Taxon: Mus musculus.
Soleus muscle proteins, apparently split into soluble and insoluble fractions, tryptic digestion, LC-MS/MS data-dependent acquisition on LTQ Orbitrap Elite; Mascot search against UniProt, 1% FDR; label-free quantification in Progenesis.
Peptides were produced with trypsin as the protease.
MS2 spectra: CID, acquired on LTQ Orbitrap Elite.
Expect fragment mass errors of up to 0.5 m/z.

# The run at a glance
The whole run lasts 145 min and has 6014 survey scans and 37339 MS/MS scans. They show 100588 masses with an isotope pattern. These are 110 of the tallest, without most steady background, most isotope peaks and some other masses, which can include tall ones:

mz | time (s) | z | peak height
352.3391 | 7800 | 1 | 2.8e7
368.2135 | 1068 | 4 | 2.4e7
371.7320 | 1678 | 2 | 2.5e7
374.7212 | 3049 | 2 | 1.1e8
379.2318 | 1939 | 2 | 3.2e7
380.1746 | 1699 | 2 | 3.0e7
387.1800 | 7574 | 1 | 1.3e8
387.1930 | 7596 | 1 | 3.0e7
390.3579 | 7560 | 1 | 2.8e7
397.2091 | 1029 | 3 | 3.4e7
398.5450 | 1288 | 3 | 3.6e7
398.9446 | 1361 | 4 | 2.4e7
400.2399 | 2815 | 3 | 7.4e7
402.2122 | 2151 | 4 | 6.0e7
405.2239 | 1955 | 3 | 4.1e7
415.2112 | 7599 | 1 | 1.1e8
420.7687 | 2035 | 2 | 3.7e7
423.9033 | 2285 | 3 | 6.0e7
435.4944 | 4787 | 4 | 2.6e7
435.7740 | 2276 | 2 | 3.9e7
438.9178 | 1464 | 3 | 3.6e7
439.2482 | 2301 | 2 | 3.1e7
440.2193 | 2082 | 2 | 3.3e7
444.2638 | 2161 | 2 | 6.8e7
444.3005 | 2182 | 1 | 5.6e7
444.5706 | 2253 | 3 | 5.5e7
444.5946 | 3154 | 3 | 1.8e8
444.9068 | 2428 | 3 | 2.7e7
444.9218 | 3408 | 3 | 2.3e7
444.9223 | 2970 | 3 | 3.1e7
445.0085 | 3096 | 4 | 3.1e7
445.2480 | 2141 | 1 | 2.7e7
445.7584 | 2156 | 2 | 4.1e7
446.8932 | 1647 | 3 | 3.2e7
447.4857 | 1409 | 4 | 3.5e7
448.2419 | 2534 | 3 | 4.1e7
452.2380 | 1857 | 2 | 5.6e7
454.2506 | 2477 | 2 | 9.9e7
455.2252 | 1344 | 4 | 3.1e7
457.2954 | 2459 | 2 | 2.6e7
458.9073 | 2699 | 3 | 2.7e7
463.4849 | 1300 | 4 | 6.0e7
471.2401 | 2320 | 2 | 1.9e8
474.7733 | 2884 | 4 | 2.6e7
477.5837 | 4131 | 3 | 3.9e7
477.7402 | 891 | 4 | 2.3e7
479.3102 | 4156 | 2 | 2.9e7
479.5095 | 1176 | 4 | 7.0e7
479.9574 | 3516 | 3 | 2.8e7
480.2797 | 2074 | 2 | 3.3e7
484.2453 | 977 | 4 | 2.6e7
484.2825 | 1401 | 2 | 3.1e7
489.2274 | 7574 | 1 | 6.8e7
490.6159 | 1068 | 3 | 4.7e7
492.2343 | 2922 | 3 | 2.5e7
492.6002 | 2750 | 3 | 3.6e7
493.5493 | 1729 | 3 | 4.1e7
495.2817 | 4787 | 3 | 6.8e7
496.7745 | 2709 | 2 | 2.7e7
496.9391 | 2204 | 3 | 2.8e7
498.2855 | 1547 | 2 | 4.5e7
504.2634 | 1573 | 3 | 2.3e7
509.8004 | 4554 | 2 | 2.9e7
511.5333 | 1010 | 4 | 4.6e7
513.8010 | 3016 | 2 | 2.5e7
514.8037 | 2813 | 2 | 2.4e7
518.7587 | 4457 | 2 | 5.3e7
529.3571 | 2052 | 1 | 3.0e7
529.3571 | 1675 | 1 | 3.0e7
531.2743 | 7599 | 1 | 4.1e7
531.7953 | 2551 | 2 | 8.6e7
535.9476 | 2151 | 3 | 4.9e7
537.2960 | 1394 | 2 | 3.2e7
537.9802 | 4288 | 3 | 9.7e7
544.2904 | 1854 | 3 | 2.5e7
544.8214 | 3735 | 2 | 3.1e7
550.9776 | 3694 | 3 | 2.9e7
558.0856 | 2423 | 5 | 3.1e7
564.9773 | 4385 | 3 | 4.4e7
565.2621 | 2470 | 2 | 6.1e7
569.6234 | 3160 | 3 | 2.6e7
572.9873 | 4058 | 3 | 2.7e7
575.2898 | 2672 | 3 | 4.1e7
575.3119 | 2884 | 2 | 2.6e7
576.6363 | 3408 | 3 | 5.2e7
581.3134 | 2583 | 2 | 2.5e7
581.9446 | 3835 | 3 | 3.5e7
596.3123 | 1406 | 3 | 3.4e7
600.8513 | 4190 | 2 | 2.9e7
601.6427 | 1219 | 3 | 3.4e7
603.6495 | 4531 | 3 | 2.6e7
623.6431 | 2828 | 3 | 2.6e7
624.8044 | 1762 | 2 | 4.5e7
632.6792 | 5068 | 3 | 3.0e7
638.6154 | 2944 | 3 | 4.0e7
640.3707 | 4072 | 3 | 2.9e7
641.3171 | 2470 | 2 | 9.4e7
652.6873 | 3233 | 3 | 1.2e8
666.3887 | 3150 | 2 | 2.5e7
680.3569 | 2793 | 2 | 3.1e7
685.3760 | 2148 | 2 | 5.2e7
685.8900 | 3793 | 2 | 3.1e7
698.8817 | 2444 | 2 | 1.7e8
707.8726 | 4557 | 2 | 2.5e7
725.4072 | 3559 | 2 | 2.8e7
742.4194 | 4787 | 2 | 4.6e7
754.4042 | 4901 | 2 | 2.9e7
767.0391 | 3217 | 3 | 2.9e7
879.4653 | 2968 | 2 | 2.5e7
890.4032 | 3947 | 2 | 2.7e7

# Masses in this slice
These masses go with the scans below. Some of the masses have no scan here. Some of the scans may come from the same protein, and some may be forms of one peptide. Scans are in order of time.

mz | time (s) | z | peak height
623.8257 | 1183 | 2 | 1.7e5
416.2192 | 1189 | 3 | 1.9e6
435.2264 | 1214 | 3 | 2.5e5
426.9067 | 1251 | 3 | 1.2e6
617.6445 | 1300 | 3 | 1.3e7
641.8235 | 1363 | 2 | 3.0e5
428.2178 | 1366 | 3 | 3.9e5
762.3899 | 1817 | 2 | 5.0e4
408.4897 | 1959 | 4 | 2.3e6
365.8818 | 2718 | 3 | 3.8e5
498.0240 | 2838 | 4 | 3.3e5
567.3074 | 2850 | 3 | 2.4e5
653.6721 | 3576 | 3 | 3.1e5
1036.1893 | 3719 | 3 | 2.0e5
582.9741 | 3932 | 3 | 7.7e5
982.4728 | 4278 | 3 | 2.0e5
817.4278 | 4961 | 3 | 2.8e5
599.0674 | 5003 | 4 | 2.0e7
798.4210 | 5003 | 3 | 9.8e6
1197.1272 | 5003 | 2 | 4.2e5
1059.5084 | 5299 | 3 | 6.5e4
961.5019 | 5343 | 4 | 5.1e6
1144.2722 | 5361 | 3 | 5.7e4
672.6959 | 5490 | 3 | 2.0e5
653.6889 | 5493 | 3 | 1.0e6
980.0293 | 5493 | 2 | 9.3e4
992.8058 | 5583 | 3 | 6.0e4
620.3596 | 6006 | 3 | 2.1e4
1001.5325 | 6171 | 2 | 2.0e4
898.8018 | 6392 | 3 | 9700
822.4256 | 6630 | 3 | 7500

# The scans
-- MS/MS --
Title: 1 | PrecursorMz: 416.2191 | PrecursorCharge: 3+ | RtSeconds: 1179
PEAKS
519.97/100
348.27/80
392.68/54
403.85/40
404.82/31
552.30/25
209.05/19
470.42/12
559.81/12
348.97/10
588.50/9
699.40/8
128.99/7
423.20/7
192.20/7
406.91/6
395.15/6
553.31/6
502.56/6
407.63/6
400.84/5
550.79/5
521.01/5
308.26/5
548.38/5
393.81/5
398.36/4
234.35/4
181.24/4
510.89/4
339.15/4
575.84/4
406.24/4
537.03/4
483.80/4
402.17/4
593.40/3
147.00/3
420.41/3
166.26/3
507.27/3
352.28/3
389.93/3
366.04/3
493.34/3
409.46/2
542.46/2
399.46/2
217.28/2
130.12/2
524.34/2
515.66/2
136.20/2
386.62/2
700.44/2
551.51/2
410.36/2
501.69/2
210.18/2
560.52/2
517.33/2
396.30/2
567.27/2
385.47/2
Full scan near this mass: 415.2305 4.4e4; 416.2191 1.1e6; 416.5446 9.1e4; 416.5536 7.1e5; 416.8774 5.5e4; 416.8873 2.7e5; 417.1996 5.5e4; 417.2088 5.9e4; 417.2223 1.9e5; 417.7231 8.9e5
Leading candidate: AHVDEFKSVSK
Match probability: 0.99
Source protein: UTP--glucose-1-phosphate uridylyltransferase (Ugp2, Q91ZJ5)
Annotation: 548.38 -> y5; 348.27 -> y6^2; 470.42 -> y8^2; 519.97 -> y9^2; 588.50 -> y10^2; 392.68 -> y10^3; 209.05 -> b2; 308.26 -> b3; 423.20 -> b4; 552.30 -> b5; 699.40 -> b6; 507.27 -> b9^2; 550.79 -> b10^2; 403.85 -> y7-H2O^2; 553.31 -> b5 13C; 700.44 -> b6 13C

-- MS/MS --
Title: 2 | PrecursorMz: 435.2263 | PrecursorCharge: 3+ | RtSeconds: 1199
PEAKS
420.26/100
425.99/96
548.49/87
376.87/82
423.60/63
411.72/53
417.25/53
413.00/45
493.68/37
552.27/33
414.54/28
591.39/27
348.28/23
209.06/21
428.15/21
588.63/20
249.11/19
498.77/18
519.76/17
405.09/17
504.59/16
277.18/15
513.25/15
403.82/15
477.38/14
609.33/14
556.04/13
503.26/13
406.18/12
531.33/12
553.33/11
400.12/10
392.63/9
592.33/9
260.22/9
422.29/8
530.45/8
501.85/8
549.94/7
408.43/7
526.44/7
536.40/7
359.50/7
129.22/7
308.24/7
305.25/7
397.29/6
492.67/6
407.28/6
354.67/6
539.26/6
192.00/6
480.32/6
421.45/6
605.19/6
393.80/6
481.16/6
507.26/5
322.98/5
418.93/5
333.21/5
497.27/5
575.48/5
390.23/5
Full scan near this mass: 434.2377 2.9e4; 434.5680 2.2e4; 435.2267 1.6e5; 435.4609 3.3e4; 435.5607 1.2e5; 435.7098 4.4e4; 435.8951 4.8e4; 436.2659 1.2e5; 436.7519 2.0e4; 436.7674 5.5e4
Leading candidate: AHVD[+57.0215]EFKSVSK
Match probability: 0.30
Also possible: AHVDE[+57.0215]FKSVSK - 0.20; AHVDEFK[+57.0215]SVSK - 0.10
Source protein: UTP--glucose-1-phosphate uridylyltransferase (Ugp2, Q91ZJ5), if the peptide is right
Annotation for the leading candidate: 333.21 -> y3; 420.26 -> y4; 348.28 -> y6^2; 413.00 -> y7^2; 498.77 -> y8^2; 411.72 -> y10^3; 209.06 -> b2; 308.24 -> b3; 480.32 -> b4; 609.33 -> b5; 305.25 -> b5^2; 477.38 -> b8-H2O^2; 548.49 -> y9^2 or y5; 421.45 -> y4 13C

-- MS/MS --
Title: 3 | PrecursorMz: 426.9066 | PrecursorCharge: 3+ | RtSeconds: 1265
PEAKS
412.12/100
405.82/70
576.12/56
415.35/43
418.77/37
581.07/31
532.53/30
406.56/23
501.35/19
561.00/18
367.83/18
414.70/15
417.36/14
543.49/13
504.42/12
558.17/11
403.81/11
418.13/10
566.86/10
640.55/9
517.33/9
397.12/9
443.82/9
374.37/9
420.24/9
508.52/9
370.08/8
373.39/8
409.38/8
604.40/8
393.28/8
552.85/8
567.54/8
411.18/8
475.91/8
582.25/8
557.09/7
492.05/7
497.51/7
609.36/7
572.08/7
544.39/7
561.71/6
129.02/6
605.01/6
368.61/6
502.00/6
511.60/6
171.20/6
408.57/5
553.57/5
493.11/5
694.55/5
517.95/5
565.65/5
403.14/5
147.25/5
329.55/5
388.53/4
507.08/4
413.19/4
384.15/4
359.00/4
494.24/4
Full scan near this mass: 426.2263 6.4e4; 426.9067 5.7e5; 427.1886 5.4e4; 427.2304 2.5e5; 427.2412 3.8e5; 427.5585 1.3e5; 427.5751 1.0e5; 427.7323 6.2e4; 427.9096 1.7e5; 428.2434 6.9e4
Leading candidate: ASIK[+57.0215]KGEDFVK
Match probability: 0.40
Also possible: ASIKK[+57.0215]GEDFVK - 0.30; ASIKKGE[+57.0215]DFVK - 0.05
Source protein: Malate dehydrogenase, mitochondrial (Mdh2, P08249), if the peptide is right
Annotation for the leading candidate: 147.25 -> y1; 393.28 -> y3; 412.12 -> y7^2; 504.42 -> y8^2; 561.00 -> y9^2; 374.37 -> y9^3; 604.40 -> y10^2; 443.82 -> b8^2; 517.33 -> b9^2; 566.86 -> b10^2; 508.52 -> b9-H2O^2 or y4

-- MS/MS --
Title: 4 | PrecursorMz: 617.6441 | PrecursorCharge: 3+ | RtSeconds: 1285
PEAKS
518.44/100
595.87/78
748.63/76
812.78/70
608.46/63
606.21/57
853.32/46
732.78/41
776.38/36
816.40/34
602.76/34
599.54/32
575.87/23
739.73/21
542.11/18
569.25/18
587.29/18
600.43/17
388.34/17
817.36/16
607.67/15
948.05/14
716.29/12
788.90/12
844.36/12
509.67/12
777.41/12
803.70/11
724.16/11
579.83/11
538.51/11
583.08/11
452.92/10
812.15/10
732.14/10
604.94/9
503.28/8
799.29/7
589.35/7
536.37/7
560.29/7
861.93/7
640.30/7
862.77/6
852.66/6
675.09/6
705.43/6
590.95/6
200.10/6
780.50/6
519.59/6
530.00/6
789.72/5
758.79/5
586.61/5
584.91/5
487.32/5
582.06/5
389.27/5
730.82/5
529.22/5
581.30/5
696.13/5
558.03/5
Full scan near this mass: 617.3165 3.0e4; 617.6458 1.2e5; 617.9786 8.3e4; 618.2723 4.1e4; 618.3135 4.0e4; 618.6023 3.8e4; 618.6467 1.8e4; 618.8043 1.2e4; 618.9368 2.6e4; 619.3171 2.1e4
Leading candidate: no confident match

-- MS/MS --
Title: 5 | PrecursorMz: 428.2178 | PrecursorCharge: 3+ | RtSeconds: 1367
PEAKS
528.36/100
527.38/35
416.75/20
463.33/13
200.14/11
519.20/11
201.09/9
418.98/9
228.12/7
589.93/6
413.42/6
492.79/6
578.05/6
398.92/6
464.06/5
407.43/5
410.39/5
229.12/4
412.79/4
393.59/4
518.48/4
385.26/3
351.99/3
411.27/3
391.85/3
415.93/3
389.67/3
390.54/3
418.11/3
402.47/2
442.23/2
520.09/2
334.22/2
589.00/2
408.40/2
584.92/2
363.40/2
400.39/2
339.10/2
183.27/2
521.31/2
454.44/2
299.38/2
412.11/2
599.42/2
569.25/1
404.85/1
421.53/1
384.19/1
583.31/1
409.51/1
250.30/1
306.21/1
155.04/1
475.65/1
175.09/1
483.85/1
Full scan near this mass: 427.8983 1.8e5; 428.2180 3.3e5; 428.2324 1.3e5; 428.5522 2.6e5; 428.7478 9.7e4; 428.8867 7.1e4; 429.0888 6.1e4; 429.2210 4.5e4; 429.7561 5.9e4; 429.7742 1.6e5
Leading candidate: NIATSGKFSSDR
Match probability: 0.99
Source protein: Glycogen phosphorylase, muscle form (Pygm, Q9WUB3)
Annotation: 464.06 -> y4; 398.92 -> y7^2; 442.23 -> y8^2; 492.79 -> y9^2; 528.36 -> y10^2; 228.12 -> b2; 410.39 -> b8^2; 519.20 -> y10-H2O^2; 200.14 -> a2

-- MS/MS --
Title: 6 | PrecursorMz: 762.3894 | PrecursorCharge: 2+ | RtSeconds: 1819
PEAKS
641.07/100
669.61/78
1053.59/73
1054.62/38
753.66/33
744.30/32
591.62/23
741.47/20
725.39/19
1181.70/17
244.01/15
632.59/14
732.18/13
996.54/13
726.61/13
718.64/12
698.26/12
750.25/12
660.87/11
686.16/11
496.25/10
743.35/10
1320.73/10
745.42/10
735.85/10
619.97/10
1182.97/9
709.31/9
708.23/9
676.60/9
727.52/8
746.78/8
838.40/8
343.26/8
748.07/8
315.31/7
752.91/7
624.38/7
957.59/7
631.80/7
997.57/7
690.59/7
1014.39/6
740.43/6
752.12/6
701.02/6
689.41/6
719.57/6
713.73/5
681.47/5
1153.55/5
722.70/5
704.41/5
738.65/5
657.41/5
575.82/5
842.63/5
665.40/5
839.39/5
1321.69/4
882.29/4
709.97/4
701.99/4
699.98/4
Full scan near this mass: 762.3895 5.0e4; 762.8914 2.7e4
Leading candidate: [+57.0215]-ADVKGGTLTQYEGK
Match probability: 0.55
Also possible: AD[+57.0215]VKGGTLTQYEGK - 0.10
Source protein: UTP--glucose-1-phosphate uridylyltransferase (Ugp2, Q91ZJ5), if the peptide is right
Annotation for the leading candidate: 496.25 -> y4; 624.38 -> y5; 725.39 -> y6; 838.40 -> y7; 996.54 -> y9; 1053.59 -> y10; 1181.70 -> y11; 591.62 -> y11^2; 641.07 -> y12^2; 698.26 -> y13^2; 244.01 -> b2; 343.26 -> b3; 1320.73 -> b12; 660.87 -> b12^2; 753.66 -> prec-H2O^2; 839.39 -> y7 13C; 997.57 -> y9 13C; 1054.62 -> y10 13C; 1321.69 -> b12 13C

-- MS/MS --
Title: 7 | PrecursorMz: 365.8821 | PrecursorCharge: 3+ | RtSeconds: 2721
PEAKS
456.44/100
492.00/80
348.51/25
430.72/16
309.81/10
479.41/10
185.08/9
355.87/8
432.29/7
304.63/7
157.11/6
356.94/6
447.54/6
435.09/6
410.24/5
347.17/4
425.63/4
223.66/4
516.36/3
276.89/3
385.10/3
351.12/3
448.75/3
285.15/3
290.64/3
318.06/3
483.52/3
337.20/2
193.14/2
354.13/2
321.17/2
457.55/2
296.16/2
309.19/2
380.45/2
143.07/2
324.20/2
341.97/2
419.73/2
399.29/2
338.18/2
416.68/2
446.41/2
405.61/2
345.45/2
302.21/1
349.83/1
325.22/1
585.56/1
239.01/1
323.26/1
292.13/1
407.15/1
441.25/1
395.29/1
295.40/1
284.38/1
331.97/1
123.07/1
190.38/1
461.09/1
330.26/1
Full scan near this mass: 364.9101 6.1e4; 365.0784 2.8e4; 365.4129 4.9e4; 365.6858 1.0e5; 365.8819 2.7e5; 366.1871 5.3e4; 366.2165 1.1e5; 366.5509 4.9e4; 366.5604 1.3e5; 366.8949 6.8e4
Leading candidate: LSLAAAISHGR
Match probability: 0.95
Source protein: Large ribosomal subunit protein bL17m (Mrpl17, Q9D8P4)
Annotation: 492.00 -> y10^2; 456.44 -> y4 or b5

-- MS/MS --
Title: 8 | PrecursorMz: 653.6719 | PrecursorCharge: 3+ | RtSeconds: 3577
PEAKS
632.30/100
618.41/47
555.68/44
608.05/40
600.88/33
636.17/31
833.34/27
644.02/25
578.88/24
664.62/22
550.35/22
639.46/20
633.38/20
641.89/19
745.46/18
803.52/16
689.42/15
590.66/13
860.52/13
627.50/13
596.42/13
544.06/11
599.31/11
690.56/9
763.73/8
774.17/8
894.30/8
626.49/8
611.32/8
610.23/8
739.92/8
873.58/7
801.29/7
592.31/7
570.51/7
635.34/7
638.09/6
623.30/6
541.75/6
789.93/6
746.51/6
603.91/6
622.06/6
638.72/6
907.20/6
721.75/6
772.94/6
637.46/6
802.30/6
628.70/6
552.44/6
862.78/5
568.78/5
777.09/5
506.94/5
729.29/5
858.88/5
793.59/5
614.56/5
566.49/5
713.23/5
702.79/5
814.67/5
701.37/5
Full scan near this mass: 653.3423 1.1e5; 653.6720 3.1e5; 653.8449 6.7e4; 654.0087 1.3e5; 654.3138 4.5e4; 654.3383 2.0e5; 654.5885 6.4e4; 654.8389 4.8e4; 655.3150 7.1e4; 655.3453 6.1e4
Leading candidate: [+57.0215]-ANVKGYLGPEQLPDC[+57.0215]LK
Match probability: 0.50
Also possible: ANVK[+57.0215]GYLGPEQLPDC[+57.0215]LK - 0.15
Source protein: Malate dehydrogenase, mitochondrial (Mdh2, P08249), if the peptide is right
Annotation for the leading candidate: 632.30 -> y5; 745.46 -> y6; 873.58 -> y7; 550.35 -> y9^2; 578.88 -> y10^2; 635.34 -> y11^2; 803.52 -> b7; 860.52 -> b8; 544.06 -> b10^2; 608.05 -> b11^2; 664.62 -> b12^2; 633.38 -> y5 13C; 746.51 -> y6 13C

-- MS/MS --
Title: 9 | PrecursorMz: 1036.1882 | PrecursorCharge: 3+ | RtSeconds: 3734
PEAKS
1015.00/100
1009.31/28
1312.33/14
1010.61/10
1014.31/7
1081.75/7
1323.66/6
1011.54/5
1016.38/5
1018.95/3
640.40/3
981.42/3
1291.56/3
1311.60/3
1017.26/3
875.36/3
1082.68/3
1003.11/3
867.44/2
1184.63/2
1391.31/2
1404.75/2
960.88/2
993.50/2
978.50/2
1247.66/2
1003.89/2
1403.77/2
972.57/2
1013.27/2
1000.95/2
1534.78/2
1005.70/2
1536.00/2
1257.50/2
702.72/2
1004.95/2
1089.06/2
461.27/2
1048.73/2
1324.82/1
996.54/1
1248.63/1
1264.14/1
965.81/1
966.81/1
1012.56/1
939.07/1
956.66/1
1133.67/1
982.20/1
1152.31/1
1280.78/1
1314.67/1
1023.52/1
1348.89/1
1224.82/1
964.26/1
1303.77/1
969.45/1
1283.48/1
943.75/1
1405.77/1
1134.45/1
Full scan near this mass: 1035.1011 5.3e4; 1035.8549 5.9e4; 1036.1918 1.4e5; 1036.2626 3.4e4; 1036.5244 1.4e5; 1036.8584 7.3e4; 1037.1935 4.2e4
Leading candidate: RVIISAPSADAPM[+15.9949]FVMGVNHEKYDNSLK isolated at M+1
Match probability: 0.60
Also possible: RVIISAPSADAPM[+15.9949]FVMGVN[+0.9840]HEKYDNSLK - 0.15; RVIISAPSADAPMFVM[+15.9949]GVN[+0.9840]HEKYDNSLK - 0.10
Source protein: Glyceraldehyde-3-phosphate dehydrogenase (Gapdh, P16858), if the peptide is right
Annotation for the leading candidate: 867.44 -> y7; 1247.66 -> y10; 1312.33 -> y24^2; 640.40 -> b6; 1010.61 -> b10; 1081.75 -> b11; 993.50 -> b10-NH3; 1011.54 -> b10 13C; 1082.68 -> b11 13C; 1248.63 -> y10 13C

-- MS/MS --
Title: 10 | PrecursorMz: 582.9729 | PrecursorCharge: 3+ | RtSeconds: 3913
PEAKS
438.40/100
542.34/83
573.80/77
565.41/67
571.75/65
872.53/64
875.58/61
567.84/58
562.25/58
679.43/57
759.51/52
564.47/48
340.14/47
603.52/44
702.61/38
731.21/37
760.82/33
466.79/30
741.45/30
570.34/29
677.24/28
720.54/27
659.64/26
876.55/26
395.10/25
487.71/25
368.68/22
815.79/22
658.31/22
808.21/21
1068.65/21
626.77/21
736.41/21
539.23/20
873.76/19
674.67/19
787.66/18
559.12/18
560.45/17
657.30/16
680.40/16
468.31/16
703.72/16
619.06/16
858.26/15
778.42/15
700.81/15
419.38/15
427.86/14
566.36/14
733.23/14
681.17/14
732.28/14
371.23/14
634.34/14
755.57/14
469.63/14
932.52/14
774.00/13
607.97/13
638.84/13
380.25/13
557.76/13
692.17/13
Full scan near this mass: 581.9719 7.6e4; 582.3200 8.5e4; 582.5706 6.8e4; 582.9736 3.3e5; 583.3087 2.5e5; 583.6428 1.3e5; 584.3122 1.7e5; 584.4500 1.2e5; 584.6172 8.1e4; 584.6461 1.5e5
Leading candidate: [+57.0215]-ARPEFTLPVHFYGR
Match probability: 0.50
Also possible: ARPE[+57.0215]FTLPVHFYGR - 0.25
Source protein: Glycogen phosphorylase, muscle form (Pygm, Q9WUB3), if the peptide is right
Annotation for the leading candidate: 542.34 -> y4; 679.43 -> y5; 778.42 -> y6; 875.58 -> y7; 438.40 -> y7^2; 619.06 -> y10^2; 658.31 -> b5; 759.51 -> b6; 380.25 -> b6^2; 872.53 -> b7; 1068.65 -> b9; 603.52 -> b10^2; 677.24 -> b11^2; 741.45 -> b6-H2O; 680.40 -> y5 13C; 876.55 -> y7 13C

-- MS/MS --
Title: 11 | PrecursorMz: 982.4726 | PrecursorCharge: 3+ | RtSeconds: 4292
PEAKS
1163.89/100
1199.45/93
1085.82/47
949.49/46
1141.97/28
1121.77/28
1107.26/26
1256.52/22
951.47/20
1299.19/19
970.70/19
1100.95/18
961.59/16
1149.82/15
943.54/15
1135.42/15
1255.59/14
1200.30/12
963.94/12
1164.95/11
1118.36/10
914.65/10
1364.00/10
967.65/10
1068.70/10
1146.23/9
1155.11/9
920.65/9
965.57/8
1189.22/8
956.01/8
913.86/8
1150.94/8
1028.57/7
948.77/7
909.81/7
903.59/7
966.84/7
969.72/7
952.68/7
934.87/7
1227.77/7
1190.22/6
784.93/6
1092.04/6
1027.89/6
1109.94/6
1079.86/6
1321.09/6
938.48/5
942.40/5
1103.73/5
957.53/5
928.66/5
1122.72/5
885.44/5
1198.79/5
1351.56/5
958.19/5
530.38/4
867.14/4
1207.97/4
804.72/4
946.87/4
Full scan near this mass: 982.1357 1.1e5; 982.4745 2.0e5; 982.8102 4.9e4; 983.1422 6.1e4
Leading candidate: FASEIAGVDDLGTTGRGNDMQVGTYIEK isolated at M+1
Match probability: 0.35
Source protein: NADH-ubiquinone oxidoreductase 75 kDa subunit, mitochondrial (Ndufs1, Q91VD9), if the peptide is right
Annotation: 885.44 -> y16^2; 913.86 -> y17^2; 970.70 -> y18^2; 1085.82 -> y20^2; 1135.42 -> y21^2; 1163.89 -> y22^2; 1199.45 -> y23^2; 1255.59 -> y24^2; 1364.00 -> y26^2; 961.59 -> y18-H2O^2; 1068.70 -> b21^2 or y9; 1118.36 -> b22^2 or b11

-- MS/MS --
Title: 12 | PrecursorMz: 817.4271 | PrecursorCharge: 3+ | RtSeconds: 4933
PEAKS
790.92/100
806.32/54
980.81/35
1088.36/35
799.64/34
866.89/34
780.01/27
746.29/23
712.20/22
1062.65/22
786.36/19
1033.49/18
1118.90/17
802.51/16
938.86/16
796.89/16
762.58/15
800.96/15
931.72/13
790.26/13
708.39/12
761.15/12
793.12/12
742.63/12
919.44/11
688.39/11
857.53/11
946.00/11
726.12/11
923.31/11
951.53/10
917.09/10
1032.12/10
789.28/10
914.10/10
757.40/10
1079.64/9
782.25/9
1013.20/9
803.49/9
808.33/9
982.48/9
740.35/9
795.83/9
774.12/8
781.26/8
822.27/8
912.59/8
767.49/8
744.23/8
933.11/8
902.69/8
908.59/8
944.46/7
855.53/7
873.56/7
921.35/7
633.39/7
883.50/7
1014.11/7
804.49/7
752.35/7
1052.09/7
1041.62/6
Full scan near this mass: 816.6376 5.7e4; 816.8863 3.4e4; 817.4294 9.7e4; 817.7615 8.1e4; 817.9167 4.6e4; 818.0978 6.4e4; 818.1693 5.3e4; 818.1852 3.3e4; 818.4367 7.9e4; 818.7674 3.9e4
Leading candidate: LTLYDIAHTPGVAADLSH[+57.0215]IETR
Match probability: 0.35
Also possible: LTLYDIAHTPGVAADLSHIE[+57.0215]TR - 0.20
Source protein: Malate dehydrogenase, mitochondrial (Mdh2, P08249), if the peptide is right
Annotation for the leading candidate: 799.64 -> y6; 912.59 -> y7; 762.58 -> y14^2; 866.89 -> y16^2; 923.31 -> y17^2; 980.81 -> y18^2; 1118.90 -> y20^2; 1088.36 -> b20^2

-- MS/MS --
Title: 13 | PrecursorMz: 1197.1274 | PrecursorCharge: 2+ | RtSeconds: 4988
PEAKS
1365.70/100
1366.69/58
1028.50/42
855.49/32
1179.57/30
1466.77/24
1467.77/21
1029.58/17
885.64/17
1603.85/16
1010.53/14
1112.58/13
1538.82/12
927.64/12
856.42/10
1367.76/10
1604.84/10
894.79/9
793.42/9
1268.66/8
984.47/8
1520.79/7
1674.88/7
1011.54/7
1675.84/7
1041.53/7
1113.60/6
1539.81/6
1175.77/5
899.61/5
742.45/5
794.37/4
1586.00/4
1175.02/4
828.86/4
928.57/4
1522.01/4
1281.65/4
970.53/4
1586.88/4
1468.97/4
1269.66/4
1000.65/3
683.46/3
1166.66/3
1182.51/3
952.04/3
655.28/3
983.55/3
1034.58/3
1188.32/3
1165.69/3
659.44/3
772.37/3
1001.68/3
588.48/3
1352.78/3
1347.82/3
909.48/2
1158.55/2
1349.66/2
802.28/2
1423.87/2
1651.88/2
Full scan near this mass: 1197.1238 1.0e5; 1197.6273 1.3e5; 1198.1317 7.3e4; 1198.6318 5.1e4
Leading candidate: LTLYDIAHTPGVAADLSHIETR
Match probability: 0.99
Source protein: Malate dehydrogenase, mitochondrial (Mdh2, P08249)
Annotation: 655.28 -> y5; 742.45 -> y6; 855.49 -> y7; 970.53 -> y8; 1041.53 -> y9; 1112.58 -> y10; 1268.66 -> y12; 1365.70 -> y13; 683.46 -> y13^2; 1466.77 -> y14; 1603.85 -> y15; 1674.88 -> y16; 894.79 -> y17^2; 952.04 -> y18^2; 927.64 -> b8; 1028.50 -> b9; 1182.51 -> b11; 1281.65 -> b12; 1352.78 -> b13; 1423.87 -> b14; 1538.82 -> b15; 1651.88 -> b16; 793.42 -> y15-H2O^2; 885.64 -> y17-H2O^2; 772.37 -> b7-H2O; 909.48 -> b8-H2O; 1010.53 -> b9-H2O; 1520.79 -> b15-H2O; 899.61 -> a8; 1000.65 -> a9; 1188.32 -> prec-H2O^2; 856.42 -> y7 13C; 928.57 -> b8 13C; 1029.58 -> b9 13C; 1113.60 -> y10 13C; 1269.66 -> y12 13C; 1366.69 -> y13 13C; 1467.77 -> y14 13C; 1539.81 -> b15 13C; 1604.84 -> y15 13C; 1675.84 -> y16 13C

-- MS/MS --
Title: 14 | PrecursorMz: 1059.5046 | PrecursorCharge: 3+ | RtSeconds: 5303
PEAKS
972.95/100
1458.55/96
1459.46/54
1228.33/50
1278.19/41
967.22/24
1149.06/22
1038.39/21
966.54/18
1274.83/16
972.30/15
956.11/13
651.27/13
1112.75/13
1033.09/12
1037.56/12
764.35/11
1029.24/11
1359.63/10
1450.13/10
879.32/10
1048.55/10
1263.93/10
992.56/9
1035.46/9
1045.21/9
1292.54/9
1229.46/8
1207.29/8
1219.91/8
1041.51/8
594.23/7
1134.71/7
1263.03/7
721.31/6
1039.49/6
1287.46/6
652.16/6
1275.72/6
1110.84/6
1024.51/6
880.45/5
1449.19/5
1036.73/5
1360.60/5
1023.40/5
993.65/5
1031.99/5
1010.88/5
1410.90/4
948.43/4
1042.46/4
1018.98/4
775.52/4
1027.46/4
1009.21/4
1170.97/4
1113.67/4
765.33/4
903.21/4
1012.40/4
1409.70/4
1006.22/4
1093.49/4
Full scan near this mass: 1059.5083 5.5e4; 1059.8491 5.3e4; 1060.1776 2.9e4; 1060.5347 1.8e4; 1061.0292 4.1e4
Leading candidate: no peptide assigned

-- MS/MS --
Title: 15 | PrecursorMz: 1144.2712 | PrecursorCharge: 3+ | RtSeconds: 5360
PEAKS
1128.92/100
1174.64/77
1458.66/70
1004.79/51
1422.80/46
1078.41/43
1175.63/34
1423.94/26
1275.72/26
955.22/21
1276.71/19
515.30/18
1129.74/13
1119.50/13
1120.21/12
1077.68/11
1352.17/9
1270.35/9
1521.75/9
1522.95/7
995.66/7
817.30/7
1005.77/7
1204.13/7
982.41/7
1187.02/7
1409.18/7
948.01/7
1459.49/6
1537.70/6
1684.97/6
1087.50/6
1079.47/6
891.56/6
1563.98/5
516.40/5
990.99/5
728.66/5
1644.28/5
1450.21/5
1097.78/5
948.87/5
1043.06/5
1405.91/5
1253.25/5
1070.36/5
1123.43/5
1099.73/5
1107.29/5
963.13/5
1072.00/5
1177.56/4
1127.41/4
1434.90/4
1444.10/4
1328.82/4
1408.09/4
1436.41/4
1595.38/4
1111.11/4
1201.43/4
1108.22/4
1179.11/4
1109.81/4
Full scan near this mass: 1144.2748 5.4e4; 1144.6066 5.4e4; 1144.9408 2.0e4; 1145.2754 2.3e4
Leading candidate: IHKLVIAN[+0.9840]ALIEDEGEYVFTPDAYNVPLSAK
Match probability: 0.50
Also possible: IHKLVIANALIEDEGEYVFTPDAYNVPLSAK isolated at M+1 - 0.20
Source protein: Myosin-binding protein C, slow-type (Mybpc1, A0A571BEN1), if the peptide is right
Annotation for the leading candidate: 515.30 -> y5; 891.56 -> y8; 1077.68 -> y10; 1174.64 -> y11; 1275.72 -> y12; 1422.80 -> y13; 1521.75 -> y14; 1684.97 -> y15; 1179.11 -> y21^2; 1328.82 -> y24^2; 1004.79 -> b18^2; 1078.41 -> b19^2; 1128.92 -> b20^2; 1352.17 -> b24^2; 1409.18 -> b25^2; 1458.66 -> b26^2; 1563.98 -> b28^2; 1120.21 -> b20-H2O^2; 516.40 -> y5 13C; 1175.63 -> y11 13C; 1276.71 -> y12 13C; 1423.94 -> y13 13C

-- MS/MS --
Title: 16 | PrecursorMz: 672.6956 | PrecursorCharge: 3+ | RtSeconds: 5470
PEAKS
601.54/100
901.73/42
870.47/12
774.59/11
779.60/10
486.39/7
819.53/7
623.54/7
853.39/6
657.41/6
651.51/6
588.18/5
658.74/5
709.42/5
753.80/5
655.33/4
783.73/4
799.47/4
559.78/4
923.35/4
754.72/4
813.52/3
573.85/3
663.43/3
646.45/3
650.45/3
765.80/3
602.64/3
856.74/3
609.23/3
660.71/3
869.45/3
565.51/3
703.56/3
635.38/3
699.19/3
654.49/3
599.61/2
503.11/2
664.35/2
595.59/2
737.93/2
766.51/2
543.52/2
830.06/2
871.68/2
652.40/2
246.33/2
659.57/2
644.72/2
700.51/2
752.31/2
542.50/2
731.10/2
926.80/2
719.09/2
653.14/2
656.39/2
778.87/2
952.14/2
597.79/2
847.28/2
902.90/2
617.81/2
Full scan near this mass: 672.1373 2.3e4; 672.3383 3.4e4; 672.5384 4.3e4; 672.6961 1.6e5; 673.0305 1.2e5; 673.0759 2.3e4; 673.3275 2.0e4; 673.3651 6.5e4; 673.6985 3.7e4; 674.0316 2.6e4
Leading candidate: ITPFEEK[+57.0215]MIAEAIPELK
Match probability: 0.55
Also possible: ITPFEEKM[+57.0215]IAEAIPELK - 0.15
Source protein: Malate dehydrogenase, mitochondrial (Mdh2, P08249), if the peptide is right
Annotation for the leading candidate: 486.39 -> y4; 799.47 -> y7; 870.47 -> y8; 650.45 -> y11^2; 779.60 -> y13^2; 901.73 -> y15^2; 601.54 -> y15^3; 588.18 -> b5

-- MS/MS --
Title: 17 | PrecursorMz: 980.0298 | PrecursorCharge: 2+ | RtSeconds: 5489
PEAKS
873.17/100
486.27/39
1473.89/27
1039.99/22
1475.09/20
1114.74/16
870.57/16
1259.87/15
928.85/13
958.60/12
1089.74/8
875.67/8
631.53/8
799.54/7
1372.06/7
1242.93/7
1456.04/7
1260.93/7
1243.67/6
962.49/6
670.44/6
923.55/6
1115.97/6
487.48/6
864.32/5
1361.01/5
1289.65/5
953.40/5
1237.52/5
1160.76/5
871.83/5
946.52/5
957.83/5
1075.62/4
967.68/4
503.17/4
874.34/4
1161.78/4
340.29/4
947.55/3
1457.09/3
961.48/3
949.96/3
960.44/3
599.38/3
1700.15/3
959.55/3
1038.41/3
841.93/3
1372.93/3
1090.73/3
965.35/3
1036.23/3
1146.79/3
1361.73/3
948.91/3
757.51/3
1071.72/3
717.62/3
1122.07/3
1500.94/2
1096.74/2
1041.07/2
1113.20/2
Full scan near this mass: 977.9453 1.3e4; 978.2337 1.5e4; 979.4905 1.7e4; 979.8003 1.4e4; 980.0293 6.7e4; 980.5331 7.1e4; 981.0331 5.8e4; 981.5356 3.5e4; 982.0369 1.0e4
Leading candidate: ITPFEEKMIAEAIPELK
Match probability: 0.99
Source protein: Malate dehydrogenase, mitochondrial (Mdh2, P08249)
Annotation: 486.27 -> y4; 599.38 -> y5; 670.44 -> y6; 799.54 -> y7; 870.57 -> y8; 1114.74 -> y10; 1242.93 -> y11; 1372.06 -> y12; 1500.94 -> y13; 873.17 -> y15^2; 923.55 -> y16^2; 717.62 -> b6; 1089.74 -> b9; 1160.76 -> b10; 1289.65 -> b11; 1473.89 -> b13; 1700.15 -> b15; 1096.74 -> y10-H2O; 958.60 -> b8-H2O; 1071.72 -> b9-H2O; 1090.73 -> b9 13C; 1161.78 -> b10 13C; 1372.93 -> y12 13C

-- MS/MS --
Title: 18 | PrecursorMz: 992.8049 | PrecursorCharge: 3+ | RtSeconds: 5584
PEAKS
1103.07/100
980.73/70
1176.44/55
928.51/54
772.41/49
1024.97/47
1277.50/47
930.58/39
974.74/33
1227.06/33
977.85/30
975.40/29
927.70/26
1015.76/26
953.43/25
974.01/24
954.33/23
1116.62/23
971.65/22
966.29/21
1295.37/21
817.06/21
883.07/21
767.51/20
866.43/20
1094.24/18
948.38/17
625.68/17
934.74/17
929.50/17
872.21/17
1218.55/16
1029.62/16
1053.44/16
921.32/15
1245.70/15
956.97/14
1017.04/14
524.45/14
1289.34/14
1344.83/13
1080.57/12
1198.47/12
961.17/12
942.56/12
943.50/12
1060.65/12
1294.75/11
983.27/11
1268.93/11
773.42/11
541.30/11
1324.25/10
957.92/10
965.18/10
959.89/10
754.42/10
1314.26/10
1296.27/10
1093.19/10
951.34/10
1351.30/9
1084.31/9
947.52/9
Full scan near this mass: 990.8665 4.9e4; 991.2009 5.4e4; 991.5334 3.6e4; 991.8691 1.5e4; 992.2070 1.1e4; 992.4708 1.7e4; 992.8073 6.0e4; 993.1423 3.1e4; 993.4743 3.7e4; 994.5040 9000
Leading candidate: DPTN[+0.9840]IKWGEAGAEYVVESTGVFTTM[+15.9949]EK
Match probability: 0.30
Source protein: Glyceraldehyde-3-phosphate dehydrogenase (Gapdh, P16858), if the peptide is right
Annotation: 772.41 -> y6; 928.51 -> y8; 1029.62 -> y9; 1116.62 -> y10; 1245.70 -> y11; 1344.83 -> y12; 767.51 -> b14^2; 817.06 -> b15^2; 866.43 -> b16^2; 974.74 -> b18^2; 1024.97 -> b19^2; 1053.44 -> b20^2; 1103.07 -> b21^2; 1176.44 -> b22^2; 1227.06 -> b23^2; 1277.50 -> b24^2; 1351.30 -> b25^2; 754.42 -> y6-H2O; 773.42 -> y6 13C; 929.50 -> y8 13C

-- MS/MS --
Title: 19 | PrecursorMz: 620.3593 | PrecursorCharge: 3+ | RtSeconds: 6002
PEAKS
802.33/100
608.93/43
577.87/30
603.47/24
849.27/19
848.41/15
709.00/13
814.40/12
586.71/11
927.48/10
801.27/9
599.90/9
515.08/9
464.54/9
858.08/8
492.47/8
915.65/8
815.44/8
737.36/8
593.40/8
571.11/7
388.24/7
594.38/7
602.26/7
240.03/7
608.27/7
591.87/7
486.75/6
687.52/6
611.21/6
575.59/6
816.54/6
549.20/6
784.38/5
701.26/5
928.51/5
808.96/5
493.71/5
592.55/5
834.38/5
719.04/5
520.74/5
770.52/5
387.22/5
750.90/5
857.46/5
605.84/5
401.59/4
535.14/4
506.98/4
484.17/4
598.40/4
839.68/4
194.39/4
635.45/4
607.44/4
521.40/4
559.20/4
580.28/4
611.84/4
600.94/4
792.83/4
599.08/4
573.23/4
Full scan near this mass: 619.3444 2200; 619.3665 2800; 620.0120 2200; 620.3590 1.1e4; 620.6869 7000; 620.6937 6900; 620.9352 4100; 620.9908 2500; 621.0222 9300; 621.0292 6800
Leading candidate: none found

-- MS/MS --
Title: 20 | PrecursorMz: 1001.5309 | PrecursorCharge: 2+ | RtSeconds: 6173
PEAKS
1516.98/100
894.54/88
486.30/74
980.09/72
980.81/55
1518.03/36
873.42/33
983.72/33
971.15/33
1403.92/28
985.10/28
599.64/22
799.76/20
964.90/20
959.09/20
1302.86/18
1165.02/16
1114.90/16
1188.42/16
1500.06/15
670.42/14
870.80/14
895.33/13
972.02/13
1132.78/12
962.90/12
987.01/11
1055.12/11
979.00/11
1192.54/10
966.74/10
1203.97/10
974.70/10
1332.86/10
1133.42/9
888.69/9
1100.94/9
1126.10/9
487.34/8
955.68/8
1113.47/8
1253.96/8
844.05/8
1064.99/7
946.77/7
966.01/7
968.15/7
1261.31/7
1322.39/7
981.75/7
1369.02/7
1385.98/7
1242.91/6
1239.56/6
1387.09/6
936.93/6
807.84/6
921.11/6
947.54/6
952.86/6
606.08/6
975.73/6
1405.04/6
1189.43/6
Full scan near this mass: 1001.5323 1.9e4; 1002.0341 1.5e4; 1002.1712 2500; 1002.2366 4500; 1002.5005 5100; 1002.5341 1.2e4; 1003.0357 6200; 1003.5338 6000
Against scan 17, the neutral mass is about 43.00 Da heavier. Shared peaks include that scan's y4, y5, y6, y7, y8 and y10. Moved by the same mass, divided by the ion's charge: scan 17's b9 to 1132.78, b10 to 1203.97, b11 to 1332.86, b13 to 1516.98, y15^2 to 894.54.
Leading candidate: ITPFEEK[+43.0058]MIAEAIPELK
Match probability: 0.55
Also possible: [+43.0058]-ITPFEEKMIAEAIPELK - 0.20
Source protein: Malate dehydrogenase, mitochondrial (Mdh2, P08249), if the peptide is right
Annotation for the leading candidate: 486.30 -> y4; 599.64 -> y5; 670.42 -> y6; 799.76 -> y7; 870.80 -> y8; 983.72 -> y9; 1114.90 -> y10; 894.54 -> y15^2; 888.69 -> b7; 1132.78 -> b9; 1203.97 -> b10; 1332.86 -> b11; 1403.92 -> b12; 1516.98 -> b13; 966.74 -> y9-NH3; 1385.98 -> b12-H2O; 1500.06 -> b13-NH3; 487.34 -> y4 13C; 1387.09 -> b12-H2O 13C; 1405.04 -> b12 13C; 1518.03 -> b13 13C

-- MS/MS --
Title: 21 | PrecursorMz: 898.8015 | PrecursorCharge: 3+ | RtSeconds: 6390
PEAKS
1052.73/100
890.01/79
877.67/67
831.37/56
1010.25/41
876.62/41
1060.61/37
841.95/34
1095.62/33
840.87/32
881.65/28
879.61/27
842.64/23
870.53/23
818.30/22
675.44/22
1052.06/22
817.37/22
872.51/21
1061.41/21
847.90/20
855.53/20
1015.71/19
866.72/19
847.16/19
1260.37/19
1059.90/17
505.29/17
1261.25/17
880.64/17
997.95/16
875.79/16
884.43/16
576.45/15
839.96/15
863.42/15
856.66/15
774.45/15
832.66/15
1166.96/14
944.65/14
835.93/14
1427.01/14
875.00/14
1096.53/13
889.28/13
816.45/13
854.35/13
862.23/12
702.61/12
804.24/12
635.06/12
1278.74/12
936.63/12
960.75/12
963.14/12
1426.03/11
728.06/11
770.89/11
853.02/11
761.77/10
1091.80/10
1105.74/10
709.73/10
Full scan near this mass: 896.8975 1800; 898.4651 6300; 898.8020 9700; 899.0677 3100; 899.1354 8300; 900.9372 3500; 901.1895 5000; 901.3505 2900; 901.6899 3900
Leading candidate: TLFPGQGNNSYVFPGVALGVVAC[+57.0215]GLR isolated at M+1
Match probability: 0.85
Source protein: NADP-dependent malic enzyme (Me1, P06801)
Annotation: 505.29 -> y4; 576.45 -> y5; 675.44 -> y6; 774.45 -> y7; 831.37 -> y8; 944.65 -> y9; 1015.71 -> y10; 635.06 -> y13^2; 1166.96 -> y23^2; 1278.74 -> b12; 875.79 -> b17^2; 960.75 -> b19^2; 1010.25 -> b20^2; 1059.90 -> b21^2; 1260.37 -> b25^2; 866.72 -> b17-H2O^2; 839.96 -> b16^2 or y16^2

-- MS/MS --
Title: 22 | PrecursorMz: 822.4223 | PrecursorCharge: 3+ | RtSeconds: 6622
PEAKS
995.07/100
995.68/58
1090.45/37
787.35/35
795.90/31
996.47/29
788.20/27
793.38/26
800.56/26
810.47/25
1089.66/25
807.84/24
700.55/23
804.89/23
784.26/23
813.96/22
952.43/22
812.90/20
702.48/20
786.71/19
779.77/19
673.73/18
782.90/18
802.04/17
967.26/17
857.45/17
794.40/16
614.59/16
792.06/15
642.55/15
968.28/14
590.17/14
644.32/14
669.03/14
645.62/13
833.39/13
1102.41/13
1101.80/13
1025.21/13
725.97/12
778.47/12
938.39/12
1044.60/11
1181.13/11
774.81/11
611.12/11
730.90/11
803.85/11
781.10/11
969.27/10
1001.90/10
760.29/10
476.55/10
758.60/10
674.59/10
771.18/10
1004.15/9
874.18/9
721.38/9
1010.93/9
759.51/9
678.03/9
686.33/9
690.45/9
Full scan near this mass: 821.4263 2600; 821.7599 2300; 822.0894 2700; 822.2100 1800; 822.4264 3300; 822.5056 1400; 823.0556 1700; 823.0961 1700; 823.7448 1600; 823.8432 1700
Leading candidate: DFNVGGYIQAVLDRNLAEN[+0.9840]ISR
Match probability: 0.80
Also possible: DFNVGGYIQAVLDRN[+0.9840]LAENISR - 0.10
Source protein: Glycogen phosphorylase, muscle form (Pygm, Q9WUB3)
Annotation for the leading candidate: 690.45 -> y6; 800.56 -> y14^2; 967.26 -> y17^2; 995.68 -> y18^2; 590.17 -> b6; 774.81 -> b14^2; 1102.41 -> y20^2 or b20^2

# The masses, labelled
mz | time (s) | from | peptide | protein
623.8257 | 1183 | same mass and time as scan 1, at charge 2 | AHVDEFKSVSK | Ugp2
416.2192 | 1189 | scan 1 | AHVDEFKSVSK | Ugp2
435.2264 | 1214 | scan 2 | AHVD[+57.0215]EFKSVSK (only a guess) | Ugp2, if the peptide is right
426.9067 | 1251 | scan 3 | ASIK[+57.0215]KGEDFVK (only a guess) | Mdh2, if the peptide is right
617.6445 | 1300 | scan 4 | unlabelled | -
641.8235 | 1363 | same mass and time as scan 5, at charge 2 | NIATSGKFSSDR | Pygm
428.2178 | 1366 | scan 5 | NIATSGKFSSDR | Pygm
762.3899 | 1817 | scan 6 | [+57.0215]-ADVKGGTLTQYEGK (uncertain) | Ugp2, if the peptide is right
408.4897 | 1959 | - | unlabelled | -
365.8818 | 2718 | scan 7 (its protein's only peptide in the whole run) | LSLAAAISHGR | Mrpl17 (rests on one peptide)
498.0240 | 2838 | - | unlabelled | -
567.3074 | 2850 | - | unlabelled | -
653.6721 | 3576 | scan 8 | [+57.0215]-ANVKGYLGPEQLPDC[+57.0215]LK (only a guess) | Mdh2, if the peptide is right
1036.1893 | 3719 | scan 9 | RVIISAPSADAPM[+15.9949]FVMGVNHEKYDNSLK isolated at M+1 (uncertain) | Gapdh, if the peptide is right
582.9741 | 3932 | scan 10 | [+57.0215]-ARPEFTLPVHFYGR (only a guess) | Pygm, if the peptide is right
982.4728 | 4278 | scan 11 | FASEIAGVDDLGTTGRGNDMQVGTYIEK isolated at M+1 (only a guess) | Ndufs1, if the peptide is right
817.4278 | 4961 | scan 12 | LTLYDIAHTPGVAADLSH[+57.0215]IETR (only a guess) | Mdh2, if the peptide is right
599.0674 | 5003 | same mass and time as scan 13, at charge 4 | LTLYDIAHTPGVAADLSHIETR | Mdh2
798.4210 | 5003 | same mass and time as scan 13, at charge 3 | LTLYDIAHTPGVAADLSHIETR | Mdh2
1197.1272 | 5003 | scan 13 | LTLYDIAHTPGVAADLSHIETR | Mdh2
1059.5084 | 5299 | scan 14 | unlabelled | -
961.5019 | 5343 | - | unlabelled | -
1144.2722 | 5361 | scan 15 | IHKLVIAN[+0.9840]ALIEDEGEYVFTPDAYNVPLSAK (uncertain) | Mybpc1, if the peptide is right
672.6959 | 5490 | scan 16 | ITPFEEK[+57.0215]MIAEAIPELK (uncertain) | Mdh2, if the peptide is right
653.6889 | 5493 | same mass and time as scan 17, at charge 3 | ITPFEEKMIAEAIPELK | Mdh2
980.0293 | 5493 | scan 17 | ITPFEEKMIAEAIPELK | Mdh2
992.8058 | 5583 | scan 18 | DPTN[+0.9840]IKWGEAGAEYVVESTGVFTTM[+15.9949]EK (only a guess) | Gapdh, if the peptide is right
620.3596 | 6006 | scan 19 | unlabelled | -
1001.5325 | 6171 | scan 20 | ITPFEEK[+43.0058]MIAEAIPELK (uncertain) | Mdh2, if the peptide is right
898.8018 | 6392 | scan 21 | TLFPGQGNNSYVFPGVALGVVAC[+57.0215]GLR isolated at M+1 | Me1
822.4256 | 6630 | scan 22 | DFNVGGYIQAVLDRNLAEN[+0.9840]ISR (site uncertain) | Pygm

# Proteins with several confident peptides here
- Scans 5 and 22: 2 peptides of Glycogen phosphorylase, muscle form (Pygm, Q9WUB3). These scans cover residues 257-278 and 805-816 of its 842 residues. Scan 10 may belong here too.
- Scans 13 and 17: 2 peptides of Malate dehydrogenase, mitochondrial (Mdh2, P08249). These scans cover residues 53-74 and 308-324 of its 338 residues. Scans 3, 8, 12, 16 and 20 may belong here too.